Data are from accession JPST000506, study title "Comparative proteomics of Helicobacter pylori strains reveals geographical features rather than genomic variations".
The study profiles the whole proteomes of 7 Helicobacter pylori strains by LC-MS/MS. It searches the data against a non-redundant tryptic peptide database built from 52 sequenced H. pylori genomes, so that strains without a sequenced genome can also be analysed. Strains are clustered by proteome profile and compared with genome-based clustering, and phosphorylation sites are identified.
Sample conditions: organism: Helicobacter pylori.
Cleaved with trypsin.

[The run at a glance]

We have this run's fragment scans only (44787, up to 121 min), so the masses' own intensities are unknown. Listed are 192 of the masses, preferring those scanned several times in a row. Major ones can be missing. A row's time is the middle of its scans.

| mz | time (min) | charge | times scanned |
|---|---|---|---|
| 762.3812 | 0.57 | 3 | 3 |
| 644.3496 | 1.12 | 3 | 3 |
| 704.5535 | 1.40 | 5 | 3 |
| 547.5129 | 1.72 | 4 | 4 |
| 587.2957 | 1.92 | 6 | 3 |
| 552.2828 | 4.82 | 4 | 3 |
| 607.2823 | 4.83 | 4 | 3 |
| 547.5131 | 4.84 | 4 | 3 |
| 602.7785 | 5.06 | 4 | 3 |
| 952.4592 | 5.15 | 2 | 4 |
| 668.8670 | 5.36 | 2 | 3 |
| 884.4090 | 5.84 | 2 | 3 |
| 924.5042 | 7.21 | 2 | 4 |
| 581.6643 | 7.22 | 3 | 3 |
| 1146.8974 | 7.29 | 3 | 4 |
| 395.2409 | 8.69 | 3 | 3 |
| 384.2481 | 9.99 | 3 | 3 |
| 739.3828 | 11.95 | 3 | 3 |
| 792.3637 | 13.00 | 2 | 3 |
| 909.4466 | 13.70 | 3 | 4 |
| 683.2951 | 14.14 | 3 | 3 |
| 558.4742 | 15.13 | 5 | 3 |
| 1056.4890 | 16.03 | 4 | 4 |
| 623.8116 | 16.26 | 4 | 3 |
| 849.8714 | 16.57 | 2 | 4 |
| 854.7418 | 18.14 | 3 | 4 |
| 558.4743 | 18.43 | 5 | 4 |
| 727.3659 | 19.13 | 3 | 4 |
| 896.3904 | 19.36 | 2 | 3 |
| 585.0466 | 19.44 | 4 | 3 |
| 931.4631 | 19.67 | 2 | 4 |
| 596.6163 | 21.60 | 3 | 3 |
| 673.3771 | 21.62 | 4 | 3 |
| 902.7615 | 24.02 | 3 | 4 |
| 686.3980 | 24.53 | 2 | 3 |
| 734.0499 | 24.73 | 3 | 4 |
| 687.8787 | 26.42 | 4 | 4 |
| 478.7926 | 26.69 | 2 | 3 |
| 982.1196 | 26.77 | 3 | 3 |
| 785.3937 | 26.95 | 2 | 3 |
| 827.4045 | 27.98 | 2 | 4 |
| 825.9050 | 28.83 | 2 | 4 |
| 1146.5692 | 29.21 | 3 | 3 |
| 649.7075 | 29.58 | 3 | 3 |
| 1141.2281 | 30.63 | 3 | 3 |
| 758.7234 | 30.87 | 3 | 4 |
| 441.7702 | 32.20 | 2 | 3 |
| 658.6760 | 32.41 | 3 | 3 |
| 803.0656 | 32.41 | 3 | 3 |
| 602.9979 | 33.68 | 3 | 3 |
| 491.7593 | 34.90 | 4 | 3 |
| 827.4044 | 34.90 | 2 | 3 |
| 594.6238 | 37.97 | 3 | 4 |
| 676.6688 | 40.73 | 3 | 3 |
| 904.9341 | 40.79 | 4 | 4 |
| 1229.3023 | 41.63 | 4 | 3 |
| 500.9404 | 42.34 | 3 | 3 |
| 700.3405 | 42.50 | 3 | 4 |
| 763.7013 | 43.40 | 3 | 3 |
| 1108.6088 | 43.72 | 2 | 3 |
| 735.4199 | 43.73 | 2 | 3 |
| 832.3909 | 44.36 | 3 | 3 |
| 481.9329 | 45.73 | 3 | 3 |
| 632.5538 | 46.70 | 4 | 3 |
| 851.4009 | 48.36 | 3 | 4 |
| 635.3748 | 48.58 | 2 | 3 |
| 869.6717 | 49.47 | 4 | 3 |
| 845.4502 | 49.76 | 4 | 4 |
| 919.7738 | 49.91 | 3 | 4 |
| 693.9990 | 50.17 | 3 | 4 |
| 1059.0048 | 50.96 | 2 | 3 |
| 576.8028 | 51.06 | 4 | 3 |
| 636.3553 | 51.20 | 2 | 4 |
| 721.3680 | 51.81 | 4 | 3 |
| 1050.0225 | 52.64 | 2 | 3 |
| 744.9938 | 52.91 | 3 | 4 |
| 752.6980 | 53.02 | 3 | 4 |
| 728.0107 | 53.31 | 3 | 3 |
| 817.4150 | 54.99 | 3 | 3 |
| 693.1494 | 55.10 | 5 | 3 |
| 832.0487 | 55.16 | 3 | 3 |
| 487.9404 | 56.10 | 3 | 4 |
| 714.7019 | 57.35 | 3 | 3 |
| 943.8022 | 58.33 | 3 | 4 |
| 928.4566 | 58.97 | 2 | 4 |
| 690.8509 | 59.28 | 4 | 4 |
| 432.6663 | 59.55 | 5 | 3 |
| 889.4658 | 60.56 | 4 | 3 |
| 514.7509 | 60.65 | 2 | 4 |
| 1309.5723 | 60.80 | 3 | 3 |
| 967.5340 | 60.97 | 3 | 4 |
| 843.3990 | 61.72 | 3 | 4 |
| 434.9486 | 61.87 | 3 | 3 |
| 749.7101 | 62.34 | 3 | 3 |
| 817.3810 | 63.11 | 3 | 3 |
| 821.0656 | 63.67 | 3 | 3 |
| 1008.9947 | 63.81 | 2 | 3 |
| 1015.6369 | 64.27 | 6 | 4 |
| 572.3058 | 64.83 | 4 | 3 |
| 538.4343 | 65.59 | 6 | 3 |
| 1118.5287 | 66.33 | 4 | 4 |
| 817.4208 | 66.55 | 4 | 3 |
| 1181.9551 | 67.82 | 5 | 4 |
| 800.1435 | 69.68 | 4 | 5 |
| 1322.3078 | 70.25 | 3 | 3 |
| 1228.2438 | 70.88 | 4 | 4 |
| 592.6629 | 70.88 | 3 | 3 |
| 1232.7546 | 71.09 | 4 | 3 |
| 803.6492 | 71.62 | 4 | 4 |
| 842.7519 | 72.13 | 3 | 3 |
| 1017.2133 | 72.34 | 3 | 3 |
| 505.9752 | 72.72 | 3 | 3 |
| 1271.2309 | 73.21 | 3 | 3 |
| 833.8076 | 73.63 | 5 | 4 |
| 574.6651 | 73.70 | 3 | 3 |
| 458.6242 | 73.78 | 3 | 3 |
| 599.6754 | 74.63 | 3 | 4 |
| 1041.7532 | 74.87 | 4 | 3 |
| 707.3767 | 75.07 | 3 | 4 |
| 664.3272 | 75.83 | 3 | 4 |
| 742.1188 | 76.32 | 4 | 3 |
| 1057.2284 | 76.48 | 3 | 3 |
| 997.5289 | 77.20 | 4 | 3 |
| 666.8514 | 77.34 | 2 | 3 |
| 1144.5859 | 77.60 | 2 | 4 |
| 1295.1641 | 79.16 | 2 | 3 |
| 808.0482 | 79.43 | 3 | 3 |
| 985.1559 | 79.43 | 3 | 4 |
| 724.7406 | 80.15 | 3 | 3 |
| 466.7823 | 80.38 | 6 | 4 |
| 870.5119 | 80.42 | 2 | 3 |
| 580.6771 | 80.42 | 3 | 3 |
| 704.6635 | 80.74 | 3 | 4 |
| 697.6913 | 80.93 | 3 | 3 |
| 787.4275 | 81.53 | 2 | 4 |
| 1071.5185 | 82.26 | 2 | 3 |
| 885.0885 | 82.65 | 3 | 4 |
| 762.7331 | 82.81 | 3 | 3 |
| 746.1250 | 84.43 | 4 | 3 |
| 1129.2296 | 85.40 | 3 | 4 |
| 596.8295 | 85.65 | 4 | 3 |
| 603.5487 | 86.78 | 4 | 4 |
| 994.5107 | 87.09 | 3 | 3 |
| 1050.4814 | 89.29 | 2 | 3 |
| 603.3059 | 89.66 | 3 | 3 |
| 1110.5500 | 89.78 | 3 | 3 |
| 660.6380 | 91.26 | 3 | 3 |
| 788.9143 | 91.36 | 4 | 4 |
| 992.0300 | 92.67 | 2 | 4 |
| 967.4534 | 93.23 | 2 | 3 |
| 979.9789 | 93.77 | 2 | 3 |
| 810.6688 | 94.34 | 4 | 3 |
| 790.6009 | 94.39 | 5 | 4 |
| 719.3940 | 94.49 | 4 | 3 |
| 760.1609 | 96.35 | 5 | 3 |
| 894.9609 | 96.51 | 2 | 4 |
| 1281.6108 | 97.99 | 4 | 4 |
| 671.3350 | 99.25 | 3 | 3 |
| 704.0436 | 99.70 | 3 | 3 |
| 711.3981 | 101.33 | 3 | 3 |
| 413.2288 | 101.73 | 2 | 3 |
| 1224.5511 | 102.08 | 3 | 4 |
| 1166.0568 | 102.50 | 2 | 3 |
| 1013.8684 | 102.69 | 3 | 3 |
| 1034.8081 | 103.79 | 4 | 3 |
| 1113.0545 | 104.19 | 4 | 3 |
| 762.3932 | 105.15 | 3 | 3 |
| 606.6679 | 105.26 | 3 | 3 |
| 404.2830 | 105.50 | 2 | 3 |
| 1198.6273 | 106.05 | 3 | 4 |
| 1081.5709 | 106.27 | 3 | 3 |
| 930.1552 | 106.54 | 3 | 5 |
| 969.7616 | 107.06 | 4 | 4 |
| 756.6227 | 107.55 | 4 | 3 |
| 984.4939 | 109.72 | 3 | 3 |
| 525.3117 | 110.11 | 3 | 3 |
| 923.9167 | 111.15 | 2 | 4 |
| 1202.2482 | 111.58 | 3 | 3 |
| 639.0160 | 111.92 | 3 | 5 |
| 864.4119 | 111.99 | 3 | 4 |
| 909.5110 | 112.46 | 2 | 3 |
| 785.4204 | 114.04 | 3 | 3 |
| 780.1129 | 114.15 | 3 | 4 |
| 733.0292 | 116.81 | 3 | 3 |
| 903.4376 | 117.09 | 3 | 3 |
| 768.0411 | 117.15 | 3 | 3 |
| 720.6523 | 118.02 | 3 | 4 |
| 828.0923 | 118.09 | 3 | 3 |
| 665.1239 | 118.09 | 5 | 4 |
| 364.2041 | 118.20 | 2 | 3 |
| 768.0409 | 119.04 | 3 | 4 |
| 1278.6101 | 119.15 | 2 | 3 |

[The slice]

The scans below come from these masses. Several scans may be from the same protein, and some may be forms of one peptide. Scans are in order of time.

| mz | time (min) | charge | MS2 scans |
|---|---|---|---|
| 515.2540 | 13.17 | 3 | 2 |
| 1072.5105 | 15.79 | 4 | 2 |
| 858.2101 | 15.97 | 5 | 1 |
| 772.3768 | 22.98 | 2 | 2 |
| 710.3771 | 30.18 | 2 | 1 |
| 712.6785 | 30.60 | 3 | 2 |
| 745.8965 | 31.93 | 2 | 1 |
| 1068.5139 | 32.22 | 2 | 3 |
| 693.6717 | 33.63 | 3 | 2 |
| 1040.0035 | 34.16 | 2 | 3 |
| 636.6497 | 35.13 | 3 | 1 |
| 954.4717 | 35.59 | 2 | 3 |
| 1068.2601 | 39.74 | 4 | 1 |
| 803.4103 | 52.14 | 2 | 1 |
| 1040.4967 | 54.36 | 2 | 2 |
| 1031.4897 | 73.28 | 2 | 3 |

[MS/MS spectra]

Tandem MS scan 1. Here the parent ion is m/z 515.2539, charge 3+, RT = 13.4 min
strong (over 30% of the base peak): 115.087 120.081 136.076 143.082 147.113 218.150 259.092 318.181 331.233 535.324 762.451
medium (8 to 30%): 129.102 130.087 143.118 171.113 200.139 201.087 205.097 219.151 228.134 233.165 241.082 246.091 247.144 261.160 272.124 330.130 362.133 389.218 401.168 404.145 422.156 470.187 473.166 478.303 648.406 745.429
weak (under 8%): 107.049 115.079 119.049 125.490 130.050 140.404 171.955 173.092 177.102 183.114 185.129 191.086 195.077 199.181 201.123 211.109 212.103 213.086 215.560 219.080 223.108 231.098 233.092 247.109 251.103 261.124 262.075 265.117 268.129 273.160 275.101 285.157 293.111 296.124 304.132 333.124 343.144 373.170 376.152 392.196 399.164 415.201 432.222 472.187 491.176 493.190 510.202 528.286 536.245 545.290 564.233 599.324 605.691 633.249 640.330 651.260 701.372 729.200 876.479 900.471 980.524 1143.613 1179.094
Explained peaks:
y5 535.324
b2 143.082
imm(F) 120.081
imm(Y) 136.076
y2 218.150
internal LGF 318.181
a2 115.087
y3 331.233
y7 762.451
y1 147.113
internal EE 259.092
y1-H2O 129.102
y6 648.406
y7-NH3 745.429
y2-H2O 200.139
y4 478.303
internal LG-CO 143.118
internal AE 201.087
internal GF 205.097
y1-NH3 130.087
internal AEE 330.130
y2 M+1 219.151
internal LG 171.113
b4 401.168
internal EE-H2O 241.082
internal FL 261.160
b3 272.124
internal NL 228.134
internal FL-CO 233.165
internal GFLA 389.218
internal EEY-H2O 404.145
internal MN 246.091
internal EEY 422.156
internal GF-CO 177.102
internal NLGF 432.222
internal AE-CO 173.092
internal YS 251.103
internal YS-CO 223.108
b6 651.260
internal EY-CO 265.117
y9 980.524
internal SMN 333.124
b5 564.233
y2-NH3 201.123
internal EE-CO 231.098
internal SM-CO 191.086
b6-H2O 633.249
internal YS-H2O 233.092
internal LA 185.129
internal SM 219.080
internal EY-H2O 275.101
internal EY 293.111
internal AEEY 493.190
a4 373.170
internal NLG 285.157
Peptide: AAEEYSMNLGFLAK (confidence 99%)
Source protein: Urease subunit beta (ureB, P69996)

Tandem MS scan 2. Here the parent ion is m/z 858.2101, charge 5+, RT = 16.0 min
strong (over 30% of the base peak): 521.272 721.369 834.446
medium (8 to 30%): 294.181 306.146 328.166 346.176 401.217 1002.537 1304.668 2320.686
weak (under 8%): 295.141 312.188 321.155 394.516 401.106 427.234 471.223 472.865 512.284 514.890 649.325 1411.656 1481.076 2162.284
Explained peaks:
b8 834.446
b7 721.369
internal PTI-H2O 294.181
b10 1002.537
b13 1304.668
internal PFT 346.176
internal PFT-H2O 328.166
y4 512.284
internal PASTN 471.223
internal PTI 312.188
Peptide: VAGEHNILPASTNPTIPFTVNTEAEHMDMLM[+15.9949]VC[+57.0215]HHLDK selected as M+1 (confidence 20%); else VAGEHNILPASTNPTIPFTVNTEAEHMDM[+15.9949]LMVC[+57.0215]HHLDK selected as M+1 (confidence 20%); else VAGEHNILPASTNPTIPFTVNTEAEHM[+15.9949]DMLMVC[+57.0215]HHLDK selected as M+1 (confidence 15%)
Source protein: Urease subunit beta (ureB, P69996), if the peptide is right

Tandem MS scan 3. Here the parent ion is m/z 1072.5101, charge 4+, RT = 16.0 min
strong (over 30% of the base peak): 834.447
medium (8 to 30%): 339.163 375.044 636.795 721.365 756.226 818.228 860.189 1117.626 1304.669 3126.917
Explained peaks:
b8 834.447
b13 1304.669
b7 721.365
b4-H2O 339.163
Peptide: VAGEHNILPASTNPTIPFTVNTEAEHMDMLM[+15.9949]VC[+57.0215]HHLDK selected as M+1 (confidence 20%); else VAGEHNILPASTNPTIPFTVNTEAEHMDM[+15.9949]LMVC[+57.0215]HHLDK selected as M+1 (confidence 20%); else VAGEHNILPASTNPTIPFTVNTEAEHM[+15.9949]DMLMVC[+57.0215]HHLDK selected as M+1 (confidence 20%)
Source protein: Urease subunit beta (ureB, P69996), if the peptide is right

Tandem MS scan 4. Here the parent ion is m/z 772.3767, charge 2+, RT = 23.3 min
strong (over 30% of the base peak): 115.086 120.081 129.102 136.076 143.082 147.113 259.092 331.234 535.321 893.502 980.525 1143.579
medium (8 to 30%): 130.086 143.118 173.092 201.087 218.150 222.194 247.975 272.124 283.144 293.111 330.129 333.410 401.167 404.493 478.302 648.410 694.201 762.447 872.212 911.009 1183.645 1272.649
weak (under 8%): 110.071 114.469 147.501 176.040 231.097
Same neutral mass as scan 1, at another charge, but 10 min later. Shared peaks include that scan's y1, y2, y3, y4, y5, y6, y7 and y9.
Explained peaks:
b2 143.082
imm(Y) 136.076
imm(F) 120.081
y9 980.525
internal EE 259.092
y10 1143.579
a2 115.086
y5 535.321
y1 147.113
y8 893.502
y1-H2O 129.102
y3 331.234
y2 218.150
y7 762.447
y6 648.410
internal AEE 330.129
b3 272.124
internal AE 201.087
b4 401.167
y4 478.302
y1-NH3 130.086
internal EY 293.111
internal AE-CO 173.092
internal EE-CO 231.097
Peptide: AAEEYSMNLGFLAK (confidence 98%)
Source protein: Urease subunit beta (ureB, P69996)

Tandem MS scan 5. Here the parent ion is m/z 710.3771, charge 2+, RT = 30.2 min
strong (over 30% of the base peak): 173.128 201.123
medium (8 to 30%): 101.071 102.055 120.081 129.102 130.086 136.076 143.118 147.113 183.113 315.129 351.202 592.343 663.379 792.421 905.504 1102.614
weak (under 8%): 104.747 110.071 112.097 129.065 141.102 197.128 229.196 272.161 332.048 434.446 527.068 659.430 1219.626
Explained peaks:
a2 173.128
b2 201.123
imm(Q) 101.071
y8 792.421
y3 351.202
y1-H2O 129.102
y9 905.504
y7 663.379
imm(F) 120.081
y6 592.343
internal ADQ 315.129
y1 147.113
b2-H2O 183.113
y1-NH3 130.086
imm(E) 102.055
y12 1219.626
b3 272.161
internal AG 129.065
Peptide: SLADQIEAGAIGFK (confidence 99%)
Source protein: Urease subunit beta (ureB, P69996)

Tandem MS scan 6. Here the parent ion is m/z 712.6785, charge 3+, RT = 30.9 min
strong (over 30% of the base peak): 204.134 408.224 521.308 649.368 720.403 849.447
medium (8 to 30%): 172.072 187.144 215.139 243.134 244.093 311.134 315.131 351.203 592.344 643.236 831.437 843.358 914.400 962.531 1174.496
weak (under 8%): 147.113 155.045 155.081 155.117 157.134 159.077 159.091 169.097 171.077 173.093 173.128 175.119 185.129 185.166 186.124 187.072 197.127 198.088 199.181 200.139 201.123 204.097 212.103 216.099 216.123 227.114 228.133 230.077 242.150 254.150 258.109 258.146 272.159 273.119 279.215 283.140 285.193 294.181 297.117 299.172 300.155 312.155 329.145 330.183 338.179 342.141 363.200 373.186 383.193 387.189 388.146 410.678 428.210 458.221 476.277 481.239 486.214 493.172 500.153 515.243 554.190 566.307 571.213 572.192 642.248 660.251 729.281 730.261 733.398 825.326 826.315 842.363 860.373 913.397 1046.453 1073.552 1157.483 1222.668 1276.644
Explained peaks: nothing assigned
Peptide: no peptide assigned

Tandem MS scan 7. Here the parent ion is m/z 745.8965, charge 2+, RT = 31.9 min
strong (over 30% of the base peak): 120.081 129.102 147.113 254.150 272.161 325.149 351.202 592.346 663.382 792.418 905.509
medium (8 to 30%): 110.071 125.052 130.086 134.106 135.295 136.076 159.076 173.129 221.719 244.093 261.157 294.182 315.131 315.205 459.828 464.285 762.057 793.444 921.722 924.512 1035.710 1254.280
Compared with scan 5, this peptide measures about 71.04 Da heavier. The peaks in common include that scan's y1, y3, y6, y7, y8 and y9. Moved by the same mass: scan 5's b2 to 272.161 (b3 here).
Explained peaks:
y1-H2O 129.102
imm(F) 120.081
y8 792.418
b3-H2O 254.150
y7 663.382
y3 351.202
y1 147.113
y6 592.346
b3 272.161
y9 905.509
y1-NH3 130.086
y4 464.285
b2 159.076
y2 294.182
internal ADQ 315.131
internal DQ 244.093
Peptide: ASLADQIEAGAIGFK (confidence 99%)
Source protein: Urease subunit beta (ureB, P69996)

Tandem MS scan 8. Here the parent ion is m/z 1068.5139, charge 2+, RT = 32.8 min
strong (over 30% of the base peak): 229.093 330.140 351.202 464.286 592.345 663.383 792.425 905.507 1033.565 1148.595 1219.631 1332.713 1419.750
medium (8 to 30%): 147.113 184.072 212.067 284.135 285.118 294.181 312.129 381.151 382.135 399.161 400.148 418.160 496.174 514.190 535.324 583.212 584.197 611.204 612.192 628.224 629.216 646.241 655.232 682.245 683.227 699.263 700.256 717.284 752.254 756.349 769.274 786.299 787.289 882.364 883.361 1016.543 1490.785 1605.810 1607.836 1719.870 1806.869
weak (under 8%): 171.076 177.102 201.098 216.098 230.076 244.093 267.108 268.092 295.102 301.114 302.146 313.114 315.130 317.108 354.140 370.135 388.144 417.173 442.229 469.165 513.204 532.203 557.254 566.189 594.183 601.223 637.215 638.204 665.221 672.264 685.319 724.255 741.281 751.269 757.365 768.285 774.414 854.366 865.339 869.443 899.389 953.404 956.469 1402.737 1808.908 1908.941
Explained peaks: nothing assigned
Peptide: unassigned

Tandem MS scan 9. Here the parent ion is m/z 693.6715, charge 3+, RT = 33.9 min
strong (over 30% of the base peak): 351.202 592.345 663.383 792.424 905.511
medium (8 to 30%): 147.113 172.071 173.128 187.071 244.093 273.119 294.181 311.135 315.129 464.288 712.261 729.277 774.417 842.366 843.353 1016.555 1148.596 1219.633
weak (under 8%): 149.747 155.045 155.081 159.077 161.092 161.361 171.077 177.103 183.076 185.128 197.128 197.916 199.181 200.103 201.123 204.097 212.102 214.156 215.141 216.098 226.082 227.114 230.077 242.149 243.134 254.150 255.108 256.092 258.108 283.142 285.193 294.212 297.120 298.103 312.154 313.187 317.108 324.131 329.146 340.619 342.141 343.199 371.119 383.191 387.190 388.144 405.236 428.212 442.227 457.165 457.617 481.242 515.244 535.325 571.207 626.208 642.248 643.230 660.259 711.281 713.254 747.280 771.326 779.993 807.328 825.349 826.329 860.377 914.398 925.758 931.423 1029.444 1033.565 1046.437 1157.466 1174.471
Against scan 7, this peptide measures about 588.21 Da heavier. Recurring here: scan 7's y1, y2, y3, y4, y6, y7, y8 and y9. Shifted by that mass: scan 7's b3 to 860.377 (b9 here).
Explained peaks:
y8 792.424
y7 663.383
y3 351.202
y6 592.345
y9 905.511
y4 464.288
internal DQ 244.093
y1 147.113
b2 172.071
y2 294.181
y8-H2O 774.417
internal ADQ 315.129
internal DA 187.071
b3 273.119
b9-NH3 843.353
y11 1148.596
y12 1219.633
b8-H2O 729.277
b9-H2O 842.366
internal SL-CO 173.128
y5 535.325
b2-NH3 155.045
b9 860.377
internal SND 317.108
internal EAGA 329.146
internal SL 201.123
b11 1046.437
internal AS 159.077
internal IE 243.134
y10 1033.565
b4-H2O 342.141
internal LA 185.128
internal QIEA 442.227
b7 660.259
internal EAG 258.108
internal DASL 387.190
b7-NH3 643.230
b6-H2O 571.207
b3-NH3 256.092
b12-NH3 1157.466
internal LADQ 428.212
internal ND 230.077
internal IE-CO 215.141
internal SNDA 388.144
internal QI 242.149
internal QI-CO 214.156
b5-NH3 457.165
internal NT 216.098
internal ASLA 343.199
b7-H2O 642.248
internal AGA 200.103
b3-H2O 255.108
internal AGAI 313.187
Peptide: GNTSNDASLADQIEAGAIGFK (confidence 99%)
Source protein: a variant or close relative of Urease subunit beta (ureB, P69996)

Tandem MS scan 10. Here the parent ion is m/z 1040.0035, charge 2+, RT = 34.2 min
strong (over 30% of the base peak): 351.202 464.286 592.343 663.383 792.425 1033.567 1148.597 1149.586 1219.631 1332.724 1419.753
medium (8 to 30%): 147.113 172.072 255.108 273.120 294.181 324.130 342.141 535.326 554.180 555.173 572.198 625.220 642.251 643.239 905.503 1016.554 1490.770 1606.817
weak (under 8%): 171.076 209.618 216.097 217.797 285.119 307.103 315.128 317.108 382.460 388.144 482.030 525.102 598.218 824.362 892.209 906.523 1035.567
Same neutral mass as scan 9, at another charge and at about the same time. Recurring here: that scan's y5, y6, y7, y8, y9, y10, y11 and y12.
Explained peaks:
y12 1219.631
y3 351.202
y14 1419.753
y11 M+1 1149.586
y7 663.383
y8 792.425
y6 592.343
y11 1148.597
y4 464.286
y13 1332.724
y10 1033.567
y9 905.503
y15 1490.770
b3 273.120
b7-NH3 643.239
y1 147.113
b6-NH3 572.198
b2 172.072
y5 535.326
b4-H2O 342.141
b7-H2O 642.251
y2 294.181
b3-H2O 255.108
internal NT 216.097
internal ADQ 315.128
internal SND 317.108
internal SNDA 388.144
Peptide: GNTSNDASLADQIEAGAIGFK (confidence 99%)
Source protein: a variant or close relative of Urease subunit beta (ureB, P69996)

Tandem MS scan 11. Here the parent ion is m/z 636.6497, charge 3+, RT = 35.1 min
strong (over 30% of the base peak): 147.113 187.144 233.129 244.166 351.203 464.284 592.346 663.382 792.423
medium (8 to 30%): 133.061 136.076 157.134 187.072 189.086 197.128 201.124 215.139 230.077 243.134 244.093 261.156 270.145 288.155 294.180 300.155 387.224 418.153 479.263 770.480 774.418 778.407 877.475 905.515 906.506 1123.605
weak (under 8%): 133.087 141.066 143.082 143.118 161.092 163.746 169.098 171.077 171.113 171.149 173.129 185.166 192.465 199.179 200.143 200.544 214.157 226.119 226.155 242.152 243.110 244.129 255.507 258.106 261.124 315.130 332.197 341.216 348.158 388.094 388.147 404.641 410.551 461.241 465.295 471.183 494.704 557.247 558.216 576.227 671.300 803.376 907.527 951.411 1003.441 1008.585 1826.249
Compared with scan 10, the neutral mass is about 171.07 Da lighter. The peaks in common include that scan's y1, y2, y3, y4, y6, y7, y8 and y9.
Explained peaks:
y8 792.423
y7 663.382
y6 592.346
y3 351.203
y1 147.113
y4 464.284
internal IE-CO 215.139
internal DA 187.072
internal DQ 244.093
b2 189.086
y9 905.515
y8-H2O 774.418
internal ND 230.077
internal SL 201.124
internal IE 243.134
b4 418.153
internal LAD 300.155
y2 294.180
b6 576.227
b6-H2O 558.216
y4 M+1 465.295
b10 1003.441
internal ADQ 315.130
b7-H2O 671.300
internal SNDA 388.147
b2-H2O 171.077
a2 161.092
internal IG-CO 143.118
b5-H2O 471.183
y7++ 332.197
internal EAG 258.106
internal SL-CO 173.129
internal QI 242.152
internal QI-CO 214.157
internal IG 171.113
Peptide: TSNDASLADQIEAGAIGFK (confidence 99%)
Source protein: a variant or close relative of Urease subunit beta (ureB, P69996)

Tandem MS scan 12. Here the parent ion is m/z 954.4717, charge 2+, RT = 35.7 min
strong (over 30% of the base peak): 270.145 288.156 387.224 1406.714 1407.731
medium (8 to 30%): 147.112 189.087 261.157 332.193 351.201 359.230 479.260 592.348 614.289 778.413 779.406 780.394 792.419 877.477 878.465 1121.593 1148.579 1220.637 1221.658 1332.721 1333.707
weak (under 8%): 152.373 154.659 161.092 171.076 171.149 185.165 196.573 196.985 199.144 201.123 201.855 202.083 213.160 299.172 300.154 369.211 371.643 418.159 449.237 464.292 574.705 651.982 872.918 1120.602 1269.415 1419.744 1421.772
The same neutral mass as scan 11, in a different charge state. Shared peaks include scan 11's b2, b4, y1, y3, y4, y6 and y8.
Explained peaks:
y6 592.348
y13 1332.721
b2 189.087
y1 147.112
y13 M+1 1333.707
y8 792.419
y3 351.201
y11 1148.579
b4 418.159
y14 1419.744
b2-H2O 171.076
y4 464.292
a2 161.092
Peptide: TSNDASLADQIEAGAIGFK (confidence 99%)
Source protein: a variant or close relative of Urease subunit beta (ureB, P69996)

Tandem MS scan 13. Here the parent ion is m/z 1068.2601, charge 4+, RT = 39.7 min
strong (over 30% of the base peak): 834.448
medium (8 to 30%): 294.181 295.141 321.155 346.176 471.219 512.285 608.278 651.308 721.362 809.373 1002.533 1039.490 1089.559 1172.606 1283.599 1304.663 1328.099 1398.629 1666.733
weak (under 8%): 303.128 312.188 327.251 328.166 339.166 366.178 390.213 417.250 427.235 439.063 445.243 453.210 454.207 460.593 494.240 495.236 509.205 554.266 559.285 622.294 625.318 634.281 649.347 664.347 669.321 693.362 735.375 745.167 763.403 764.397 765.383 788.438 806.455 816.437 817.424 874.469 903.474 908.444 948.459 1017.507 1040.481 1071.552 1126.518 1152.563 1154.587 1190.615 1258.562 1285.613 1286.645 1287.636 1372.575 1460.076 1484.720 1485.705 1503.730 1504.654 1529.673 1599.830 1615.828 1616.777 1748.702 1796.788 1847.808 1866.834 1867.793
Explained peaks:
b8 834.448
b7 721.362
b13 1304.663
internal PASTN 471.219
b10 1002.533
y6 809.373
y4 512.285
b6 608.278
y8 1039.490
y10 1283.599
b12-H2O 1172.606
internal PTI-H2O 294.181
y22++ 1328.099
b11 1089.559
internal PFT 346.176
y11 1398.629
y13 1666.733
y7 908.444
b12 1190.615
b15-H2O 1484.720
b11-H2O 1071.552
b4-H2O 339.166
b8-NH3 817.424
internal PFT-H2O 328.166
b16 1615.828
y12 1529.673
b15-NH3 1485.705
y15 1866.834
b8-H2O 816.437
b13-NH3 1287.636
b13-H2O 1286.645
a8 806.455
a7 693.362
y8 M+1 1040.481
internal PFTVN 559.285
b5 494.240
y9 1152.563
internal PFTV 445.243
internal PTI 312.188
y5 649.347
internal HLD 366.178
b5 M+1 495.236
internal STN 303.128
Peptide: VAGEHNILPASTNPTIPFTVNTEAEHMDMLMVC[+57.0215]HHLDK (confidence 99%)
Source protein: Urease subunit beta (ureB, P69996)

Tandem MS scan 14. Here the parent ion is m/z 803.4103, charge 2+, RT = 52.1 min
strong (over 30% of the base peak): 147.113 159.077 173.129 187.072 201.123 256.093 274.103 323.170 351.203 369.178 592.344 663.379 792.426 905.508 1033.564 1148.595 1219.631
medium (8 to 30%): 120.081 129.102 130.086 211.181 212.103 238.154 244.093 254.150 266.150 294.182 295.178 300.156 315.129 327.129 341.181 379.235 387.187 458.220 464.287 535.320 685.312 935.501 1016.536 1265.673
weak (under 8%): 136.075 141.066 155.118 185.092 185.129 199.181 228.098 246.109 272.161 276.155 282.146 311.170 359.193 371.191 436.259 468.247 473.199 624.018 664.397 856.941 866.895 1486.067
Relative to scan 7, this peptide measures about 115.03 Da heavier. Shared peaks include that scan's y1, y2, y3, y4, y6, y7, y8 and y9. Moved by the same mass: that scan's b2 to 274.103 (b3 here), b3 to 387.187 (b4 here).
Explained peaks:
b3-H2O 256.093
y8 792.426
y3 351.203
b3 274.103
y12 1219.631
b2 187.072
y11 1148.595
b4-H2O 369.178
y9 905.508
y7 663.379
y1 147.113
y6 592.344
internal SL 201.123
internal SL-CO 173.129
y10 1033.564
a2 159.077
y4 464.287
imm(F) 120.081
b4 387.187
y10-NH3 1016.536
internal ASL-H2O 254.150
y5 535.320
y1-H2O 129.102
y1-NH3 130.086
y2 294.182
b5 458.220
internal ADQ 315.129
internal LAD 300.156
internal DQ 244.093
a3 246.109
internal QIE 371.191
a4 359.193
internal ASL 272.161
internal LA 185.129
Peptide: DASLADQIEAGAIGFK (confidence 99%)
Source protein: Urease subunit beta (ureB, P69996)

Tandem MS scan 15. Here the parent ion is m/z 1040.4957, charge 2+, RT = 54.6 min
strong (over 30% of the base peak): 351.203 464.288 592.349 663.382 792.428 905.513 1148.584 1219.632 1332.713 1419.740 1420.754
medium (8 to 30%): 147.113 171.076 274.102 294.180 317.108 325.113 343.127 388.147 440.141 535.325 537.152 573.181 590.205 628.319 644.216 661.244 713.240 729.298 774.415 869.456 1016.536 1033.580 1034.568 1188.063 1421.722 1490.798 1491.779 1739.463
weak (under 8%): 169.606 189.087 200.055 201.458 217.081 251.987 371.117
Against scan 14, the neutral mass is about 474.17 Da heavier. The peaks in common include scan 14's y5, y6, y7, y8, y9, y10, y11 and y12. Moved by the same mass: scan 14's b2 to 661.244 (b7 here).
Explained peaks:
y12 1219.632
y3 351.203
y8 792.428
y7 663.382
y14 M+1 1420.754
y11 1148.584
y14 1419.740
y4 464.288
y13 1332.713
y6 592.349
y9 905.513
y10 1033.580
y1 147.113
y15 1490.798
b6-NH3 573.181
y10 M+1 1034.568
b4-NH3 343.127
y15 M+1 1491.779
b6 590.205
b7-NH3 644.216
y8-H2O 774.415
internal TS-H2O 171.076
y2 294.180
b7 661.244
internal DAS 274.102
y10-NH3 1016.536
y5 535.325
internal TS 189.087
Peptide: GNTSDDASLADQIEAGAIGFK (confidence 99%)
Source protein: a variant or close relative of Urease subunit beta (ureB, P69996)

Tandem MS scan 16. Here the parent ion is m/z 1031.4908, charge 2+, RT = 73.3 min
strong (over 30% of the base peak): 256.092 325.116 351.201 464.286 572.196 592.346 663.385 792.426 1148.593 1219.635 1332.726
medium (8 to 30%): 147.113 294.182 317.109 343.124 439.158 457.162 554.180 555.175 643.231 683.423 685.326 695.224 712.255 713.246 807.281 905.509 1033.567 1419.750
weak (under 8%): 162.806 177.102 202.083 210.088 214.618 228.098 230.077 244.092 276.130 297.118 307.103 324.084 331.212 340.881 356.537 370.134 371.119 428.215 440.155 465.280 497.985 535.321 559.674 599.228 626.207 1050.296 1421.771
Compared with scan 10, the neutral mass is about 17.03 Da lighter. The peaks in common include scan 10's y7, y8, y9, y10, y11, y12, y13 and y14. Shifted by that mass: scan 10's b3 to 256.092.
Explained peaks:
b6 572.196
y12 1219.635
y11 1148.593
y3 351.201
y7 663.385
y8 792.426
b4-H2O 325.116
b3 256.092
y13 1332.726
y4 464.286
y6 592.346
y14 1419.750
b8-H2O 712.255
b7 643.231
internal SND 317.109
y1 147.113
y10 1033.567
y9 905.509
b6-NH3 555.175
y2 294.182
b5-H2O 439.158
b8-NH3 713.246
b6-H2O 554.180
b5 457.162
b4 343.124
y5 535.321
b7-NH3 626.207
internal ND 230.077
internal LADQ 428.215
a3 228.098
internal SN 202.083
internal DQ 244.092
Peptide: GN[-17.0265]TSNDASLADQIEAGAIGFK (confidence 70%)
Source protein: a variant or close relative of Urease subunit beta (ureB, P69996), if the peptide is right

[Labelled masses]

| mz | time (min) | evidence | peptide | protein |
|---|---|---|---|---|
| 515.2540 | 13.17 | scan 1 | AAEEYSMNLGFLAK | ureB |
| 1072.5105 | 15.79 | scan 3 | VAGEHNILPASTNPTIPFTVNTEAEHMDMLM[+15.9949]VC[+57.0215]HHLDK selected as M+1 (only a guess) | ureB, if the peptide is right |
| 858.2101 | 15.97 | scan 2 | VAGEHNILPASTNPTIPFTVNTEAEHMDMLM[+15.9949]VC[+57.0215]HHLDK selected as M+1 (only a guess) | ureB, if the peptide is right |
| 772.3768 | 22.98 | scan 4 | AAEEYSMNLGFLAK | ureB |
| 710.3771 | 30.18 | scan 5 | SLADQIEAGAIGFK | ureB |
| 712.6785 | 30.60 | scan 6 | unassigned | - |
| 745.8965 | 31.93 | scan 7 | ASLADQIEAGAIGFK | ureB |
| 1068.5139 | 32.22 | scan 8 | unassigned | - |
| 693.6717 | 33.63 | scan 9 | GNTSNDASLADQIEAGAIGFK | a variant or close relative of ureB |
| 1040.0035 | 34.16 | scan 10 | GNTSNDASLADQIEAGAIGFK | a variant or close relative of ureB |
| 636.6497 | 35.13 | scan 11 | TSNDASLADQIEAGAIGFK | a variant or close relative of ureB |
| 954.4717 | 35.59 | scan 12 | TSNDASLADQIEAGAIGFK | a variant or close relative of ureB |
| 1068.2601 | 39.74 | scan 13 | VAGEHNILPASTNPTIPFTVNTEAEHMDMLMVC[+57.0215]HHLDK | ureB |
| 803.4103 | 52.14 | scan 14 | DASLADQIEAGAIGFK | ureB |
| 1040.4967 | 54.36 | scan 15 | GNTSDDASLADQIEAGAIGFK | a variant or close relative of ureB |
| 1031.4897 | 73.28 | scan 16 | GN[-17.0265]TSNDASLADQIEAGAIGFK (uncertain) | a variant or close relative of ureB, if the peptide is right |

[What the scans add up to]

- Scans 1, 4, 5, 7, 9, 10, 11, 12, 13, 14 and 15: 8 peptides of Urease subunit beta (ureB, P69996) or of its close relatives. Scans 2, 3 and 16 may belong here too.